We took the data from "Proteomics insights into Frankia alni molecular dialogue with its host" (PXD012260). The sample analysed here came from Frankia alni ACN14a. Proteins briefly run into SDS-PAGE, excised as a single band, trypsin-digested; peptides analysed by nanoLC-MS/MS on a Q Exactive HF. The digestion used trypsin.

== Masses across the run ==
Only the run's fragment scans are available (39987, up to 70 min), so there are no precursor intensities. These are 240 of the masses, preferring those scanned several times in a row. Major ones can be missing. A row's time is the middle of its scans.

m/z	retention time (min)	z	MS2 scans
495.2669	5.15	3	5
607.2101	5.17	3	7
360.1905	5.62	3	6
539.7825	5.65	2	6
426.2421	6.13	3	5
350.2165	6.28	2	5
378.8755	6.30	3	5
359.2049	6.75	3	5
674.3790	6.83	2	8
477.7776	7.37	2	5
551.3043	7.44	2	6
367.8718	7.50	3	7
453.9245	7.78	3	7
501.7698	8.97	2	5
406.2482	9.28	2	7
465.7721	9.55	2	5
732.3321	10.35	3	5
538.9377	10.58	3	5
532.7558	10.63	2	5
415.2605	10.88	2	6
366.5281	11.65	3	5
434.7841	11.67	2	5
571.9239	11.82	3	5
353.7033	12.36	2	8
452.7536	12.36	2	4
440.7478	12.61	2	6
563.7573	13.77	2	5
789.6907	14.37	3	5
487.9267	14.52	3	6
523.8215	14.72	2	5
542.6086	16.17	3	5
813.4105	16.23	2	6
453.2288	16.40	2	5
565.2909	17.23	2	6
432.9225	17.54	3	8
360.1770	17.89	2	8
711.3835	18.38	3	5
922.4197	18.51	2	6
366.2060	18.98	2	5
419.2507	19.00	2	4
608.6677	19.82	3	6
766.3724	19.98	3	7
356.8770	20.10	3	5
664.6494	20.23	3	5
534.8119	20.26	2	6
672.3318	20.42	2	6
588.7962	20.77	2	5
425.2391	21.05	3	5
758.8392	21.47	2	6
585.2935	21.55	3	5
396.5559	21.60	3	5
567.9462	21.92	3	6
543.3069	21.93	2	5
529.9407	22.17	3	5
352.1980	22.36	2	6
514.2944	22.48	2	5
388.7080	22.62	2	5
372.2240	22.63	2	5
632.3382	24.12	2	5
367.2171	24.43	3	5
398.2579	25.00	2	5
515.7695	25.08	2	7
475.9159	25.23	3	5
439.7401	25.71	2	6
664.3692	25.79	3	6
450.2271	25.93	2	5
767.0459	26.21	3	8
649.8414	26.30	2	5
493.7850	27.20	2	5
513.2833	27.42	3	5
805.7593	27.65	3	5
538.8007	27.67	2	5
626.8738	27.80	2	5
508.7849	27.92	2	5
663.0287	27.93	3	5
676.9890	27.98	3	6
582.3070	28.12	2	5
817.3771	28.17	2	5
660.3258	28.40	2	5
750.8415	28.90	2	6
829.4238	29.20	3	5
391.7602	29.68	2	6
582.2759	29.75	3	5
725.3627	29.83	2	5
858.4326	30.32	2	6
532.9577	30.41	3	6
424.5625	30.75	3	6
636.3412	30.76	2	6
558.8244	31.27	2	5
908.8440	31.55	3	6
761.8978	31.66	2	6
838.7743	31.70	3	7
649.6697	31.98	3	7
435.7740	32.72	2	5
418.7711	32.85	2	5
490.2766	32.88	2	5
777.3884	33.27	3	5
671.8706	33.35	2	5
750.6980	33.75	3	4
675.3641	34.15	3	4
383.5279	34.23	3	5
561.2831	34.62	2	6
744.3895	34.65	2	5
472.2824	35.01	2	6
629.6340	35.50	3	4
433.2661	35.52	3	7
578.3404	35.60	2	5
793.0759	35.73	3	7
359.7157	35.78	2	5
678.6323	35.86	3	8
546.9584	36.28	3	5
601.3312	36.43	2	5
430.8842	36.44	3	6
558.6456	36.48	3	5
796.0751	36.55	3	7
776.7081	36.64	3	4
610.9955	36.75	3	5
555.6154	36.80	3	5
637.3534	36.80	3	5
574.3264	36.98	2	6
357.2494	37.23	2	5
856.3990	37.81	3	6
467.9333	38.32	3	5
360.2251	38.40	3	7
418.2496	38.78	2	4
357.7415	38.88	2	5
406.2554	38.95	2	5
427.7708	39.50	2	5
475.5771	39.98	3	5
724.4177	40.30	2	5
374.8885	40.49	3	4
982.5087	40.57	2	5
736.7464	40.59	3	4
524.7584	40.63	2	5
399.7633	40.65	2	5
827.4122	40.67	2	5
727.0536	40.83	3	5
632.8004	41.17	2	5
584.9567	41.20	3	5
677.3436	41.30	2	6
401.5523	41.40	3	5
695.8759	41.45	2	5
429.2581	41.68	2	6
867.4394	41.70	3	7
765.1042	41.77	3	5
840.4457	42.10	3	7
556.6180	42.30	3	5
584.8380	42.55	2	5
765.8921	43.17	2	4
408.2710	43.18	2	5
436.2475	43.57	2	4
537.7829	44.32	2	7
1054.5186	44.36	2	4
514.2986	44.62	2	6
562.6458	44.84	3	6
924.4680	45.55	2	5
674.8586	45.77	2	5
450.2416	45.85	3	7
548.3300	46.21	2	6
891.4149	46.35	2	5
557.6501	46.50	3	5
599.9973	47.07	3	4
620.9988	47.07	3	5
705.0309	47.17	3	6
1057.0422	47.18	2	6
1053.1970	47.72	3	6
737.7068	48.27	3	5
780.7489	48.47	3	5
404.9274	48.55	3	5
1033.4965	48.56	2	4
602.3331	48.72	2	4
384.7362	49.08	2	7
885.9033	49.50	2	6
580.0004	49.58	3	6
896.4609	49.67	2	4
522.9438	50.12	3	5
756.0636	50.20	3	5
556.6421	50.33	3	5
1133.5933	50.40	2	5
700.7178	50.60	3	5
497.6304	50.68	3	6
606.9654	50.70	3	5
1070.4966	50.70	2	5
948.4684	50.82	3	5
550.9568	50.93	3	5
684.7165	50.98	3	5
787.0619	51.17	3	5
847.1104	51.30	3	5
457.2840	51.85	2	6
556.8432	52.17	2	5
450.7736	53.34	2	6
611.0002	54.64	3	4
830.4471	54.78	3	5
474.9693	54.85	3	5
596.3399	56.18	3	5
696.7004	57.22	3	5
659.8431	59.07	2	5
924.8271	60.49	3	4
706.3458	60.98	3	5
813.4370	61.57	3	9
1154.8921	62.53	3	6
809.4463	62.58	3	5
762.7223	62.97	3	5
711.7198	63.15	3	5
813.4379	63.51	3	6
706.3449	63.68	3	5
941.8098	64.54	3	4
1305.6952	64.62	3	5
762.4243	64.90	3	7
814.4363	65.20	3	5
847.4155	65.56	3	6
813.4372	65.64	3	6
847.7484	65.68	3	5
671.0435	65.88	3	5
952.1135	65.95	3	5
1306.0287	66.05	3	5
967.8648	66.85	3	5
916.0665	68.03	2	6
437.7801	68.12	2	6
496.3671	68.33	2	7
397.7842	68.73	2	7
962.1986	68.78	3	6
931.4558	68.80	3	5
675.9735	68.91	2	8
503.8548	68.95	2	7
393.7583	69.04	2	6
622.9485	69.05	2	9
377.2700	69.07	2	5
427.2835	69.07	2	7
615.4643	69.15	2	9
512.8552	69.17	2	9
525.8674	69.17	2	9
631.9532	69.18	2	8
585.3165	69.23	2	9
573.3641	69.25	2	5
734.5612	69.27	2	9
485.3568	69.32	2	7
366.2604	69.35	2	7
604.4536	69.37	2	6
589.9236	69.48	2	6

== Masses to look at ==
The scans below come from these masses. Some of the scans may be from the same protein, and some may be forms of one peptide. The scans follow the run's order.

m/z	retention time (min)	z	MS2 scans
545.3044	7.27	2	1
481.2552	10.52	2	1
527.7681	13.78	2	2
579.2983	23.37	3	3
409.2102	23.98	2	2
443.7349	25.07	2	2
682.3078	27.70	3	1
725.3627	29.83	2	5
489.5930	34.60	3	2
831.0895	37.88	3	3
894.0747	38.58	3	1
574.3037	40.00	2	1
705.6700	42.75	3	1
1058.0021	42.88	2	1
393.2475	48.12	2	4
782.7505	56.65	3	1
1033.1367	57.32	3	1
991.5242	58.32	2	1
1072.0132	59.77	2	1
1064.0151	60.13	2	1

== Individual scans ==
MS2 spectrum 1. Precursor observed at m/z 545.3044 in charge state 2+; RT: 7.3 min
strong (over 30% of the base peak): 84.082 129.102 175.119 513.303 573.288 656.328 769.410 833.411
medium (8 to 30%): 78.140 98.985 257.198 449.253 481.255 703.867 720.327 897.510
Proposed sequence: KKLM[Oxidation]GFGHR
Confidence: very strong
Source protein: Citrate synthase (gltA, Q0RUE9)
Peak assignments: 84.082 Imm-K-NH3 | 175.119 y(1) | 257.198 b(2) | 481.255 y(8)(2+) | 513.303 p-CH4SO(2+) | 573.288 y(5) | 656.328 y(6)-CH4SO | 720.327 y(6) | 769.410 y(7)-CH4SO | 833.411 y(7) | 897.510 y(8)-CH4SO

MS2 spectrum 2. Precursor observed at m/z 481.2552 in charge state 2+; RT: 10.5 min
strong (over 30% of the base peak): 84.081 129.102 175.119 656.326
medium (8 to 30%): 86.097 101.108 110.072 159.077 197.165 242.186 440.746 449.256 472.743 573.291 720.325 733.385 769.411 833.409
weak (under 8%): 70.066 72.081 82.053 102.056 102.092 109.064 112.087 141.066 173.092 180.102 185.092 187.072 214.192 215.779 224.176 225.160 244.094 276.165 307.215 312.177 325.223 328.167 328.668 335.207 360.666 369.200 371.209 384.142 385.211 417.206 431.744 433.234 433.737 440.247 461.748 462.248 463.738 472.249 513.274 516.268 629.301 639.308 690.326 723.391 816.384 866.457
Compared with scan 1, the neutral mass is about 128.10 Da lighter. Recurring here: scan 1's y(1), y(5), y(6) and y(7). Shifted by that mass, divided by the ion's charge: scan 1's y(8)(2+) to 417.206 (y(7)(2+) here).
Proposed sequence: KLM[Oxidation]GFGHR
Confidence: very strong
Source protein: Citrate synthase (gltA, Q0RUE9)
Peak assignments: 84.081 Imm-K-NH3 | 86.097 Imm-L/I | 101.108 a(1) | 110.072 Imm-H | 112.087 Imm-R-NH3 | 175.119 y(1) | 214.192 a(2) | 224.176 b(2)-H2O | 225.160 b(2)-NH3 | 242.186 b(2) | 312.177 y(2) | 325.223 b(3)-CH4SO | 328.668 y(6)-CH4SO(2+) | 360.666 y(6)(2+) | 369.200 y(3) | 371.209 b(3)-H2O | 385.211 y(7)-CH4SO(2+) | 417.206 y(7)(2+) | 449.256 p-CH4SO(2+) | 472.249 p-H2O(2+) | 472.743 p-NH3(2+) | 516.268 y(4) | 573.291 y(5) | 656.326 y(6)-CH4SO | 720.325 y(6) | 723.391 b(7)-CH4SO | 769.411 y(7)-CH4SO | 816.384 y(7)-NH3 | 833.409 y(7)

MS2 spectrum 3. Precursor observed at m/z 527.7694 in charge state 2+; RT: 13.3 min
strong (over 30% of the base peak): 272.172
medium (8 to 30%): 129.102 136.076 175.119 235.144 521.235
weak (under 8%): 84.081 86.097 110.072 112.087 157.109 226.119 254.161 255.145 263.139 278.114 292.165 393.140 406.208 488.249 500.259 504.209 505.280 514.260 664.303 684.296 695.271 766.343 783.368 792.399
Proposed sequence: VYKNYDPR
Confidence: very strong
Source protein: Citrate synthase (gltA, Q0RUE9)
Peak assignments: 84.081 Imm-K-NH3 | 112.087 Imm-R-NH3 | 136.076 Imm-Y | 157.109 y(1)-H2O | 175.119 y(1) | 235.144 a(2) | 254.161 y(2)-H2O | 255.145 y(2)-NH3 | 263.139 b(2) | 272.172 y(2) | 278.114 int. NY | 292.165 int. YK | 393.140 int. NYD | 406.208 int. YKN | 488.249 b(4)-NH3 | 505.280 b(4) | 521.235 int. KNYD | 664.303 y(5) | 766.343 b(6)-NH3 | 783.368 b(6) | 792.399 y(6)

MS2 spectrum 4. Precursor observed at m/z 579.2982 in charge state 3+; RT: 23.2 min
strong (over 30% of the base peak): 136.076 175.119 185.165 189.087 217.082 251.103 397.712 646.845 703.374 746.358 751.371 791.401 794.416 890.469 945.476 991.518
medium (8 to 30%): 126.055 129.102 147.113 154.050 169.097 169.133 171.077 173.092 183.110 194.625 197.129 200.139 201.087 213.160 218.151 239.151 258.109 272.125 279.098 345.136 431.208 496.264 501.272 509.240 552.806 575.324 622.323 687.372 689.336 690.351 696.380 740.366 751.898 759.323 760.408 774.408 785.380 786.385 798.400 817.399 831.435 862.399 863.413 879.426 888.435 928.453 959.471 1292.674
Proposed sequence: SEQVSTLTVTDNRTGK
Confidence: very strong
Source protein: Citrate synthase (gltA, Q0RUE9)
Peak assignments: 129.102 y(1)-H2O | 147.113 y(1) | 189.087 a(2) | 217.082 b(2) | 345.136 b(3) | 496.264 y(9)(2+) | 552.806 y(10)(2+) | 575.324 y(5) | 646.845 y(12)(2+) | 687.372 y(13)-H2O(2+) | 690.351 y(6) | 696.380 y(13)(2+) | 751.898 y(14)-NH3(2+) | 760.408 y(14)(2+) | 786.385 b(15)-H2O(2+) | 791.401 y(7) | 890.469 y(8) | 928.453 b(9)-NH3 | 945.476 b(9) | 991.518 y(9) | 1292.674 y(12)
Further peaks fit a co-eluting peptide: AEAAAGPGWSSR/2 at m/z 580.28, with 175.119 y(1) | 201.087 b(2) | 272.125 b(3) | 689.336 y(6) | 746.358 y(7) | 817.399 y(8) | 888.435 y(9) | 959.471 y(10)

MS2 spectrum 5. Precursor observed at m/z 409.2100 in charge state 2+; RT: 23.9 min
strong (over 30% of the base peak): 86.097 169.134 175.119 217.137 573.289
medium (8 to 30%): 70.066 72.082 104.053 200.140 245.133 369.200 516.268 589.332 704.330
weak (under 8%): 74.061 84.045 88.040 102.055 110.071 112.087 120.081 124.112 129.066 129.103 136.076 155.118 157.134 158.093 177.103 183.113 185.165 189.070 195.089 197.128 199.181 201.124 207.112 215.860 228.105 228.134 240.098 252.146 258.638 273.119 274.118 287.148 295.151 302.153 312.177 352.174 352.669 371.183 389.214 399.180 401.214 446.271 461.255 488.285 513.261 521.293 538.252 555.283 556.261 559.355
Relative to scan 2, this peptide measures about 144.09 Da lighter. Shared peaks include scan 2's y(1), y(2), y(3), y(4) and y(5).
Proposed sequence: LMGFGHR
Confidence: very strong
Source protein: Citrate synthase (gltA, Q0RUE9)
Peak assignments: 86.097 Imm-L/I | 104.053 Imm-M | 110.071 Imm-H | 112.087 Imm-R-NH3 | 120.081 Imm-F | 158.093 y(1)-NH3 | 175.119 y(1) | 189.070 int. MG | 195.089 int. GH | 217.137 a(2) | 245.133 b(2) | 258.638 y(4)(2+) | 287.148 y(5)(2+) | 295.151 y(2)-NH3 | 302.153 b(3) | 312.177 y(2) | 352.174 y(3)-NH3 | 352.669 y(6)(2+) | 369.200 y(3) | 399.180 int. GFGH | 516.268 y(4) | 556.261 y(5)-NH3 | 573.289 y(5) | 704.330 y(6)

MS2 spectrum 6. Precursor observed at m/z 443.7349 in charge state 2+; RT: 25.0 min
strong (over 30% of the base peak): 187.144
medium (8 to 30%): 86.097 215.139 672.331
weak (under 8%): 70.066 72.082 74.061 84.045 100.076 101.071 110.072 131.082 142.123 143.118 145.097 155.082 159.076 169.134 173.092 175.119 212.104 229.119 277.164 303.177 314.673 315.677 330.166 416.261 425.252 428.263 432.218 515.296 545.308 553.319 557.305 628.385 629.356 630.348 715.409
Proposed sequence: TIDDPGLR
Confidence: strong
Source protein: Citrate synthase (gltA, Q0RUE9)
Peak assignments: 70.066 Imm-P | 74.061 a(1) | 86.097 Imm-L/I | 155.082 int. PG | 175.119 y(1) | 187.144 a(2) | 215.139 b(2) | 229.119 int. ID | 330.166 b(3) | 425.252 y(4)-NH3 | 557.305 y(5) | 672.331 y(6)

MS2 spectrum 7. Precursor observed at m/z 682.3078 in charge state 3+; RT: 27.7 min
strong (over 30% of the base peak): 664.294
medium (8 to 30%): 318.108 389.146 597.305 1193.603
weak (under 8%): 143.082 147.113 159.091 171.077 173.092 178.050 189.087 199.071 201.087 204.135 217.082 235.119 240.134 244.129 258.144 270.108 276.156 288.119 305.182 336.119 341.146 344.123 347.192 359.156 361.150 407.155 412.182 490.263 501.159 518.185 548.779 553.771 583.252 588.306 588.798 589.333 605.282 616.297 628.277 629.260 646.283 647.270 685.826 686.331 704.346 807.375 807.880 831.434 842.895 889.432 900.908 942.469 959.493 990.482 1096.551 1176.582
Proposed sequence: unassigned

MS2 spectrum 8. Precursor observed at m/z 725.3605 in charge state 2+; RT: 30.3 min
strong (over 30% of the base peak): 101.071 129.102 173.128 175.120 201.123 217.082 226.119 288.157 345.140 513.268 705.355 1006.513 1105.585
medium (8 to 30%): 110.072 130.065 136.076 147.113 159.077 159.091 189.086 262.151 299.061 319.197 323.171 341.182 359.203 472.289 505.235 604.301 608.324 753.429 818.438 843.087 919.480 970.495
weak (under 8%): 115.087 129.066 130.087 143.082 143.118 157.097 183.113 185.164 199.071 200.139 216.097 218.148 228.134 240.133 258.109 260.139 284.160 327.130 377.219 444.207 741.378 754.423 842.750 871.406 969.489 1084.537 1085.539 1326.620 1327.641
Relative to scan 4, the neutral mass is about 286.17 Da lighter. The peaks in common include scan 4's b(2) and b(3). Moved by the same mass: scan 4's y(7) to 505.235 (y(4) here), y(8) to 604.301 (y(5) here), y(9) to 705.355 (y(6) here), y(12) to 1006.513 (y(9) here).
Proposed sequence: SEQVSTLTVTDNR
Confidence: very strong
Source protein: Citrate synthase (gltA, Q0RUE9)
Peak assignments: 101.071 Imm-Q | 175.120 y(1) | 189.086 a(2) | 199.071 b(2)-H2O | 217.082 b(2) | 288.157 int. VST | 327.130 b(3)-H2O | 345.140 b(3) | 444.207 b(4) | 505.235 y(4) | 604.301 y(5) | 608.324 y(11)-H2O(2+) | 705.355 y(6) | 818.438 y(7) | 919.480 y(8) | 1006.513 y(9) | 1105.585 y(10)

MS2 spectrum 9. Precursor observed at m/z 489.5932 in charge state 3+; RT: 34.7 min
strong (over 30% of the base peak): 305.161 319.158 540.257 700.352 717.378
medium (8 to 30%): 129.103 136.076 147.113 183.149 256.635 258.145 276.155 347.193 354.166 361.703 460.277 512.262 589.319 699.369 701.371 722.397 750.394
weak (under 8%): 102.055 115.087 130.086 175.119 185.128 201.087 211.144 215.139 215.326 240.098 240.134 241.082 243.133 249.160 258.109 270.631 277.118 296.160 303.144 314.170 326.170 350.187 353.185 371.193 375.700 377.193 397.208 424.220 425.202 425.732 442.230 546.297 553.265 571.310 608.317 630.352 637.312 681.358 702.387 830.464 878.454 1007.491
Proposed sequence: YRGYPIQELAEK
Confidence: very strong
Source protein: Citrate synthase (gltA, Q0RUE9)
Peak assignments: 102.055 Imm-E | 129.103 y(1)-H2O | 130.086 y(1)-NH3 | 136.076 Imm-Y | 147.113 y(1) | 183.149 int. PI-CO | 185.128 int. LA | 201.087 int. AE | 211.144 int. PI | 215.139 int. EL-CO | 240.098 int. QE-H2O | 243.133 int. EL | 258.109 int. QE | 258.145 y(2)-H2O | 270.631 b(4)(2+) | 276.155 y(2) | 296.160 int. ELA-H2O | 303.144 b(2)-NH3 | 314.170 int. ELA | 319.158 b(5)(2+) | 347.193 y(3) | 350.187 y(6)-H2O(2+) | 353.185 int. IQE-H2O | 371.193 int. IQE | 375.700 b(6)(2+) | 377.193 b(3) | 442.230 int. QELA | 460.277 y(4) | 512.262 a(4) | 540.257 b(4) | 571.310 y(5)-H2O | 589.319 y(5) | 637.312 b(5) | 699.369 y(6)-H2O | 700.352 y(6)-NH3 | 717.378 y(6) | 722.397 a(6) | 750.394 b(6) | 830.464 y(7) | 878.454 b(7) | 1007.491 b(8)

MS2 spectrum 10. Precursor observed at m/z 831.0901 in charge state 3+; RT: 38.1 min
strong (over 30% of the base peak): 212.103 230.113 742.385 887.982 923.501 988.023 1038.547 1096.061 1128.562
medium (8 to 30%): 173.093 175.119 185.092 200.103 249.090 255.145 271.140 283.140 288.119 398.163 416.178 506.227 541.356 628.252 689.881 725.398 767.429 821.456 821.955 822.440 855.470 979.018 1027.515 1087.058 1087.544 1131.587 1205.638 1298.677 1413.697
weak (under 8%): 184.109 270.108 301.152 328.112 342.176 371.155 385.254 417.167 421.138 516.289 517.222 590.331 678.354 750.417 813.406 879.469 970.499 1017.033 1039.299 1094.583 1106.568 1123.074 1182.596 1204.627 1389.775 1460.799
Proposed sequence: GATADTEADPIAAQAAQAAPERPLR
Confidence: very strong
Source protein: Citrate synthase (gltA, Q0RUE9)
Peak assignments: 173.093 int. AT | 175.119 y(1) | 200.103 int. AQ | 212.103 b(3)-H2O | 230.113 b(3) | 270.108 int. TAD-H2O | 271.140 int. AAQ | 283.140 b(4)-H2O | 288.119 int. TAD | 301.152 b(4) | 342.176 int. AAQA | 385.254 y(3) | 398.163 b(5)-H2O | 416.178 b(5) | 517.222 b(6) | 541.356 y(4) | 590.331 y(11)(2+) | 628.252 b(7)-H2O | 689.881 y(13)(2+) | 725.398 y(14)(2+) | 750.417 y(6)-NH3 | 821.456 y(7)-NH3 | 821.955 y(16)-NH3(2+) | 879.469 y(17)-NH3(2+) | 887.982 y(17)(2+) | 923.501 y(18)(2+) | 979.018 y(19)-H2O(2+) | 988.023 y(19)(2+) | 1038.547 y(20)(2+) | 1087.058 y(21)-H2O(2+) | 1087.544 y(21)-NH3(2+) | 1096.061 y(21)(2+) | 1123.074 y(22)-NH3(2+) | 1131.587 y(22)(2+)

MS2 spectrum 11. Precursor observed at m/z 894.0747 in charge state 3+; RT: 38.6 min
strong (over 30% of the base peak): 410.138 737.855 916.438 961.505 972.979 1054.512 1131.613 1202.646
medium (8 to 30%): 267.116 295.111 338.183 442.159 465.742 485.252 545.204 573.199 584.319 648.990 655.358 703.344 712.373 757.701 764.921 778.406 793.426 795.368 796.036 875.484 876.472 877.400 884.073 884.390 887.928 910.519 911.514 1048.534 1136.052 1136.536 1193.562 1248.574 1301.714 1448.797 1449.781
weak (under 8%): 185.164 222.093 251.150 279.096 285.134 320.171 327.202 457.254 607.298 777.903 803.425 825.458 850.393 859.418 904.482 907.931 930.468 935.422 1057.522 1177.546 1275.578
Proposed sequence: MYDYYLGGKDNFPADREAAEQAR
Confidence: very strong
Source protein: Methyltransferase (FRAAL0881, Q0RSB6)
Peak assignments: 267.116 a(2) | 279.096 int. YD | 295.111 b(2) | 410.138 b(3) | 442.159 int. YDY | 465.742 y(8)(2+) | 485.252 y(4)-H2O | 545.204 a(4) | 573.199 b(4) | 607.298 y(11)(2+) | 737.855 y(13)(2+) | 757.701 y(20)(3+) | 795.368 y(14)(2+) | 796.036 y(21)(3+) | 850.393 y(22)(3+) | 859.418 y(15)(2+) | 887.928 y(16)(2+) | 907.931 y(17)-NH3(2+) | 916.438 y(17)(2+) | 930.468 y(8) | 972.979 y(18)(2+) | 1054.512 y(19)(2+) | 1136.052 y(20)(2+) | 1193.562 y(21)(2+)

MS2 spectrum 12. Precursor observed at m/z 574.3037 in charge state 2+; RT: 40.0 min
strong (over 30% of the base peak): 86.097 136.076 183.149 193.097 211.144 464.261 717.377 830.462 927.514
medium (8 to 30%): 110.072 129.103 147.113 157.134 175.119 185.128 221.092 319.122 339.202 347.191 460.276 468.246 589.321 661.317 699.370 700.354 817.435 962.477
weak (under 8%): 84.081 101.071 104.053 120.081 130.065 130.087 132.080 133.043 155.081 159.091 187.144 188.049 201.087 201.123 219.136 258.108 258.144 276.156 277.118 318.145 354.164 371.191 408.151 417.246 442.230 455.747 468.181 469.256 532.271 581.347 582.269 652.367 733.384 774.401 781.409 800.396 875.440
Relative to scan 9, this peptide measures about 319.16 Da lighter. Shared peaks include that scan's y(1), y(2), y(3), y(4), y(5), y(6) and y(7). Shifted by that mass: scan 9's b(4) to 221.092 (b(2) here), b(5) to 318.145 (b(3) here).
Proposed sequence: GYPIQELAEK
Confidence: very strong
Source protein: Citrate synthase (gltA, Q0RUE9)
Peak assignments: 84.081 Imm-K-NH3 | 86.097 Imm-L/I | 101.071 Imm-Q | 129.103 y(1)-H2O | 130.087 y(1)-NH3 | 136.076 Imm-Y | 147.113 y(1) | 183.149 int. PI-CO | 193.097 a(2) | 201.087 int. AE | 211.144 int. PI | 221.092 b(2) | 258.108 int. QE | 258.144 y(2)-H2O | 276.156 y(2) | 318.145 b(3) | 339.202 int. PIQ | 347.191 y(3) | 371.191 int. IQE | 442.230 int. QELA | 455.747 y(8)-NH3(2+) | 460.276 y(4) | 464.261 y(8)(2+) | 468.246 int. PIQE | 589.321 y(5) | 652.367 int. PIQELA | 699.370 y(6)-H2O | 700.354 y(6)-NH3 | 717.377 y(6) | 830.462 y(7) | 927.514 y(8)
Further peaks fit a co-eluting peptide: LASTLEDLER/2 at m/z 573.80, with 175.119 y(1) | 185.128 b(2) | 417.246 y(3) | 532.271 y(4) | 661.317 y(5) | 774.401 y(6) | 962.477 y(8)

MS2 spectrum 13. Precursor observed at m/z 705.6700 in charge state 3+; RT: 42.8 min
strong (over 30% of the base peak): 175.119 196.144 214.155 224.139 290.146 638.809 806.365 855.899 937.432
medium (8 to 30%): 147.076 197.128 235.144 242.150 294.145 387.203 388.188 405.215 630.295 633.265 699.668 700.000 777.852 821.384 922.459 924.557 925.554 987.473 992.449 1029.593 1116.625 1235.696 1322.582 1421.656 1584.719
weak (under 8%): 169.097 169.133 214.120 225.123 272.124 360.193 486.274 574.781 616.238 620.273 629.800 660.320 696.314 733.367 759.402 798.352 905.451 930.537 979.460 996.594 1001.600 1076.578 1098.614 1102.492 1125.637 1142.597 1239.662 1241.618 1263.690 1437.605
Proposed sequence: QLYVGYDQRPYVPMDDR
Confidence: very strong
Source protein: Citrate synthase (gltA, Q0RUE9)
Peak assignments: 169.133 int. VP-CO | 175.119 y(1) | 197.128 int. VP | 214.155 a(2) | 224.139 b(2)-H2O | 225.123 b(2)-NH3 | 242.150 b(2) | 290.146 y(2) | 360.193 int. PYV | 387.203 b(3)-H2O | 388.188 b(3)-NH3 | 405.215 b(3) | 486.274 b(4)-H2O | 574.781 y(9)(2+) | 616.238 y(5)-NH3 | 629.800 y(10)-H2O(2+) | 630.295 y(10)-NH3(2+) | 633.265 y(5) | 638.809 y(10)(2+) | 699.668 p-H2O(3+) | 700.000 p-NH3(3+) | 777.852 y(12)(2+) | 806.365 y(13)(2+) | 821.384 b(7)-H2O | 855.899 y(14)(2+) | 937.432 y(15)(2+) | 992.449 y(8)

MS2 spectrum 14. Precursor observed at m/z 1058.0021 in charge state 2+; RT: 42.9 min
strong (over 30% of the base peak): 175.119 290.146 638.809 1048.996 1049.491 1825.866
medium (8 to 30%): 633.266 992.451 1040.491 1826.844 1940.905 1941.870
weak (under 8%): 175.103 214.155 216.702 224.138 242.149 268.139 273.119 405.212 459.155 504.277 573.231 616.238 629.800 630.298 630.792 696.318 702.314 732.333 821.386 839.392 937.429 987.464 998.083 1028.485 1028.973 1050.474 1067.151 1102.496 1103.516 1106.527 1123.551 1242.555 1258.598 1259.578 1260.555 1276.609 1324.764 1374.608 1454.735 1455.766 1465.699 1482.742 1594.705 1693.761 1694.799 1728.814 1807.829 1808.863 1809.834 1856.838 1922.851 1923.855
The same neutral mass as scan 13, in a different charge state and at about the same time. The peaks in common include that scan's b(2), b(3), y(1), y(2), y(5), y(8), y(10)(2+) and y(15)(2+).
Proposed sequence: QLYVGYDQRPYVPMDDR
Confidence: very strong
Source protein: Citrate synthase (gltA, Q0RUE9)
Peak assignments: 175.119 y(1) | 214.155 a(2) | 224.138 b(2)-H2O | 242.149 b(2) | 273.119 y(2)-NH3 | 290.146 y(2) | 405.212 b(3) | 459.155 int. PMDD | 504.277 b(4) | 616.238 y(5)-NH3 | 629.800 y(10)-H2O(2+) | 630.298 y(10)-NH3(2+) | 633.266 y(5) | 638.809 y(10)(2+) | 696.318 y(11)(2+) | 732.333 y(6) | 821.386 b(7)-H2O | 839.392 b(7) | 937.429 y(15)(2+) | 992.451 y(8) | 1048.996 p-H2O(2+) | 1049.491 p-NH3(2+) | 1106.527 b(9)-NH3 | 1123.551 b(9) | 1258.598 y(10)-H2O | 1259.578 y(10)-NH3 | 1276.609 y(10) | 1374.608 y(11)-NH3 | 1454.735 a(12) | 1465.699 b(12)-NH3 | 1482.742 b(12) | 1594.705 y(13)-NH3 | 1693.761 y(14)-NH3 | 1807.829 b(15)-H2O | 1825.866 b(15) | 1856.838 y(15)-NH3 | 1923.855 b(16)-NH3

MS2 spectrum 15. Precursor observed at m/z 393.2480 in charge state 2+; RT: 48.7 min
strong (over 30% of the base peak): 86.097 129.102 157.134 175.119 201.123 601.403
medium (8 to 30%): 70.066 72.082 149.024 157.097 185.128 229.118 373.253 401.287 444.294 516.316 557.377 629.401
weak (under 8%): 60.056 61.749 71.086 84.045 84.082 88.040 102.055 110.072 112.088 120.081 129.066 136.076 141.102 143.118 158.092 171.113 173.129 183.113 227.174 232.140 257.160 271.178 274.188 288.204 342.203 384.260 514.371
Proposed sequence: DLLAVVR
Confidence: strong
Competing matches: GVIDLIR (very weak)
Source protein: site-specific DNA-methyltransferase (adenine-specific) (hsdM, Q0RKJ7)
Peak assignments, assuming the first: 72.082 Imm-V | 86.097 Imm-L/I | 88.040 a(1) | 112.088 Imm-R-NH3 | 143.118 int. AV-CO | 157.134 int. LA-CO | 158.092 y(1)-NH3 | 171.113 int. AV | 175.119 y(1) | 185.128 int. LA | 201.123 a(2) | 227.174 int. LL | 229.118 b(2) | 257.160 y(2)-NH3 | 274.188 y(2) | 342.203 b(3) | 373.253 y(3) | 444.294 y(4) | 557.377 y(5)

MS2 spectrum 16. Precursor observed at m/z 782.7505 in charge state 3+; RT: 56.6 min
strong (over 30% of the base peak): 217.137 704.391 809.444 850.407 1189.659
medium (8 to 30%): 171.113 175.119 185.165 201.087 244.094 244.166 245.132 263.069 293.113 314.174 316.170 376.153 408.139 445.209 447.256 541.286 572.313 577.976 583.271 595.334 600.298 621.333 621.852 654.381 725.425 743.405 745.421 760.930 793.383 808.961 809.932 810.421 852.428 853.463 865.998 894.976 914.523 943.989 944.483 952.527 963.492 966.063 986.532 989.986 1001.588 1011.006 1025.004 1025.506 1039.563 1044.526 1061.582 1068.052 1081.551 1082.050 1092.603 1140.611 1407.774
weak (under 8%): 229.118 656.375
Proposed sequence: MLAEIGSVENIPSFIAQVKDGK
Confidence: strong
Source protein: Citrate synthase (gltA, Q0RUE9)
Peak assignments: 217.137 a(2) | 245.132 b(2) | 314.174 int. LAE | 316.170 b(3) | 445.209 b(4) | 447.256 y(4) | 595.334 y(11)(2+) | 656.375 y(6)-H2O | 745.421 y(7) | 894.976 y(17)(2+) | 1092.603 y(10) | 1189.659 y(11)

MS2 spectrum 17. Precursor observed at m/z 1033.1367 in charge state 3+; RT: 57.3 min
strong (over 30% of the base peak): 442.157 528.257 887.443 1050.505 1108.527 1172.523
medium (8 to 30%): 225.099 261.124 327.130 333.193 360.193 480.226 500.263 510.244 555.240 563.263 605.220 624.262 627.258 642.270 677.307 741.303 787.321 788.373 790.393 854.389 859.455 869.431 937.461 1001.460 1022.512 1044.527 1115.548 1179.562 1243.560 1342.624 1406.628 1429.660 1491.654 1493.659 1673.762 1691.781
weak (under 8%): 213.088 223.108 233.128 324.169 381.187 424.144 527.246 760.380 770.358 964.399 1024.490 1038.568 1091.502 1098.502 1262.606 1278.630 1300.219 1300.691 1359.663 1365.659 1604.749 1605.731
Proposed sequence: HSVGFPYVYPDNDLSYAGNFLNM[Oxidation]M[Oxidation]WK
Confidence: very strong
Source protein: Citrate synthase (gltA, Q0RUE9)
Peak assignments: 213.088 int. PD | 225.099 b(2) | 233.128 int. PY-CO | 261.124 int. PY | 324.169 b(3) | 327.130 int. PDN | 333.193 y(2) | 360.193 int. PYV | 381.187 b(4) | 442.157 int. PDND | 480.226 y(3) | 500.263 a(5) | 510.244 b(5)-H2O | 528.257 b(5) | 555.240 int. PDNDL | 563.263 y(4)-CH4SO | 627.258 y(4) | 642.270 int. PDNDLS | 677.307 y(5)-CH4SO | 741.303 y(5) | 760.380 a(7) | 770.358 b(7)-H2O | 788.373 b(7) | 790.393 y(6)-CH4SO | 854.389 y(6) | 869.431 b(8)-H2O | 887.443 b(8) | 937.461 y(7)-CH4SO | 1001.460 y(7) | 1022.512 a(9) | 1050.505 b(9) | 1108.527 y(9)-CH4SO | 1172.523 y(9) | 1179.562 y(10)-CH4SO | 1243.560 y(10) | 1342.624 y(11)-CH4SO | 1406.628 y(11) | 1429.660 y(12)-CH4SO | 1491.654 b(13) | 1493.659 y(12) | 1604.749 b(14) | 1673.762 b(15)-H2O | 1691.781 b(15)

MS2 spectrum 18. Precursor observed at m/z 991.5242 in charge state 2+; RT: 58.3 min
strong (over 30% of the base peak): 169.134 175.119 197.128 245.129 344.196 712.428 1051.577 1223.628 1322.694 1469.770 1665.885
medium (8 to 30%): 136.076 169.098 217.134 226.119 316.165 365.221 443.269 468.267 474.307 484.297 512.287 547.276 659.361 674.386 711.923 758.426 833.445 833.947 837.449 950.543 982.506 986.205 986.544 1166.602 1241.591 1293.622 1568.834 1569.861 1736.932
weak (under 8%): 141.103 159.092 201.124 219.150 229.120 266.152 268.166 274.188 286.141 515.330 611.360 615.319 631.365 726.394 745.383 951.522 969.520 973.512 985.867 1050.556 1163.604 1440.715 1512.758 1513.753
Proposed sequence: no peptide assigned

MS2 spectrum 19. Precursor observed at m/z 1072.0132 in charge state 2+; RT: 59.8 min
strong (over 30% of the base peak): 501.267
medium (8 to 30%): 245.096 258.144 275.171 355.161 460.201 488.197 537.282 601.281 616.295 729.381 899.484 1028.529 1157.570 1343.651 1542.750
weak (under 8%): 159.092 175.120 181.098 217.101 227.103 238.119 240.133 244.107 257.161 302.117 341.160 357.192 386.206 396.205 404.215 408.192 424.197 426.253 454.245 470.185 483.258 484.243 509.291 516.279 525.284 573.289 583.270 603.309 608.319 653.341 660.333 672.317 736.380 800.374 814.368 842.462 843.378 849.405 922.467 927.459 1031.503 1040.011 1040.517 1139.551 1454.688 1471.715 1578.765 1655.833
Proposed sequence: M[Oxidation]PGWLAQWEEGLLDPEQK
Confidence: very strong
Source protein: Citrate synthase (gltA, Q0RUE9)
Peak assignments: 159.092 Imm-W | 181.098 b(2)-CH4SO | 217.101 a(2) | 227.103 int. PE | 238.119 b(3)-CH4SO | 244.107 int. GW | 245.096 b(2) | 257.161 y(2)-H2O | 258.144 y(2)-NH3 | 275.171 y(2) | 302.117 b(3) | 341.160 int. PGW | 355.161 int. PEQ | 357.192 int. GWL | 386.206 y(3)-H2O | 404.215 y(3) | 424.197 b(4)-CH4SO | 454.245 int. PGWL | 460.201 a(4) | 470.185 b(4)-H2O | 483.258 y(4)-H2O | 484.243 y(4)-NH3 | 488.197 b(4) | 501.267 y(4) | 525.284 int. PGWLA | 537.282 b(5)-CH4SO | 573.289 a(5) | 583.270 b(5)-H2O | 601.281 b(5) | 608.319 b(6)-CH4SO | 616.295 y(5) | 653.341 int. PGWLAQ | 672.317 b(6) | 729.381 y(6) | 736.380 b(7)-CH4SO | 800.374 b(7) | 842.462 y(7) | 899.484 y(8) | 1028.529 y(9) | 1040.011 p-CH4SO(2+) | 1040.517 p-CH4SO(2+) isotope | 1139.551 y(10)-H2O | 1157.570 y(10) | 1343.651 y(11) | 1454.688 y(12)-NH3 | 1471.715 y(12) | 1542.750 y(13) | 1578.765 b(14)-CH4SO | 1655.833 y(14)

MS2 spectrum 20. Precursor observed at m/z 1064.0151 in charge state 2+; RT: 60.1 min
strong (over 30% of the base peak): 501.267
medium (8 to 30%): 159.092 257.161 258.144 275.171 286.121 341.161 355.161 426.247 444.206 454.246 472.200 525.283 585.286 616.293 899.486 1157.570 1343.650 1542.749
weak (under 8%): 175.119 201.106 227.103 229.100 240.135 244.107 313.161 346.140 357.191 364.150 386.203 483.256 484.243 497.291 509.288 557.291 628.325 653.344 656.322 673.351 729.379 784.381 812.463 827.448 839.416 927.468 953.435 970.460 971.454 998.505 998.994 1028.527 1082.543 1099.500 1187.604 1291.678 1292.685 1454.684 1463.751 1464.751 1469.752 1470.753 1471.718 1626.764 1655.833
Relative to scan 19, the neutral mass is about 16.00 Da lighter. Shared peaks include that scan's y(6), y(8), y(9), y(10), y(11), y(12), y(13) and y(14). Moved by the same mass: scan 19's b(2) to 229.100, b(3) to 286.121, b(4) to 472.200, b(5) to 585.286, b(6) to 656.322.
Proposed sequence: MPGWLAQWEEGLLDPEQK
Confidence: very strong
Source protein: Citrate synthase (gltA, Q0RUE9)
Peak assignments: 159.092 Imm-W | 201.106 a(2) | 227.103 int. PE | 229.100 b(2) | 244.107 int. GW | 257.161 y(2)-H2O | 258.144 y(2)-NH3 | 275.171 y(2) | 286.121 b(3) | 341.161 int. PGW | 355.161 int. PEQ | 357.191 int. GWL | 386.203 y(3)-H2O | 444.206 a(4) | 454.246 int. PGWL | 472.200 b(4) | 483.256 y(4)-H2O | 484.243 y(4)-NH3 | 501.267 y(4) | 525.283 int. PGWLA | 557.291 a(5) | 585.286 b(5) | 616.293 y(5) | 628.325 a(6) | 653.344 int. PGWLAQ | 656.322 b(6) | 729.379 y(6) | 784.381 b(7) | 899.486 y(8) | 953.435 b(8)-NH3 | 970.460 b(8) | 1028.527 y(9) | 1099.500 b(9) | 1157.570 y(10) | 1343.650 y(11) | 1454.684 y(12)-NH3 | 1471.718 y(12) | 1542.749 y(13) | 1626.764 b(14) | 1655.833 y(14)

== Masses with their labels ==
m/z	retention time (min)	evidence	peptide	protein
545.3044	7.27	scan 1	KKLM[Oxidation]GFGHR	gltA
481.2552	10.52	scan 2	KLM[Oxidation]GFGHR	gltA
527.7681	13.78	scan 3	VYKNYDPR	gltA
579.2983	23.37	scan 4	SEQVSTLTVTDNRTGK	gltA
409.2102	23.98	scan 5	LMGFGHR	gltA
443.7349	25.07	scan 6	TIDDPGLR	gltA
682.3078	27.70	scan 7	no label	-
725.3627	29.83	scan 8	SEQVSTLTVTDNR	gltA
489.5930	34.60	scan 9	YRGYPIQELAEK	gltA
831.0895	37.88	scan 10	GATADTEADPIAAQAAQAAPERPLR	gltA
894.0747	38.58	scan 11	MYDYYLGGKDNFPADREAAEQAR	Methyltransferase (Q0RSB6)
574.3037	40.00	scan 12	GYPIQELAEK	gltA
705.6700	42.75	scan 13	QLYVGYDQRPYVPMDDR	gltA
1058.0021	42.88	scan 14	QLYVGYDQRPYVPMDDR	gltA
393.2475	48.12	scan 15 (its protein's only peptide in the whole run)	DLLAVVR	hsdM (rests on one peptide)
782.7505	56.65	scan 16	MLAEIGSVENIPSFIAQVKDGK	gltA
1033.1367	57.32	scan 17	HSVGFPYVYPDNDLSYAGNFLNM[Oxidation]M[Oxidation]WK	gltA
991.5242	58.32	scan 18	no label	-
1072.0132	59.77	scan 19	M[Oxidation]PGWLAQWEEGLLDPEQK	gltA
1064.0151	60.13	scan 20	MPGWLAQWEEGLLDPEQK	gltA

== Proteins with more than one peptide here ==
- Scans 1, 2, 3, 4, 5, 6, 8, 9, 10, 12, 13, 14, 16, 17, 19 and 20: 14 peptides of Citrate synthase (gltA, Q0RUE9). These scans cover residues 2-17, 74-85, 156-163, 184-209, 280-318, 391-408 and 414-455 of its 455 residues.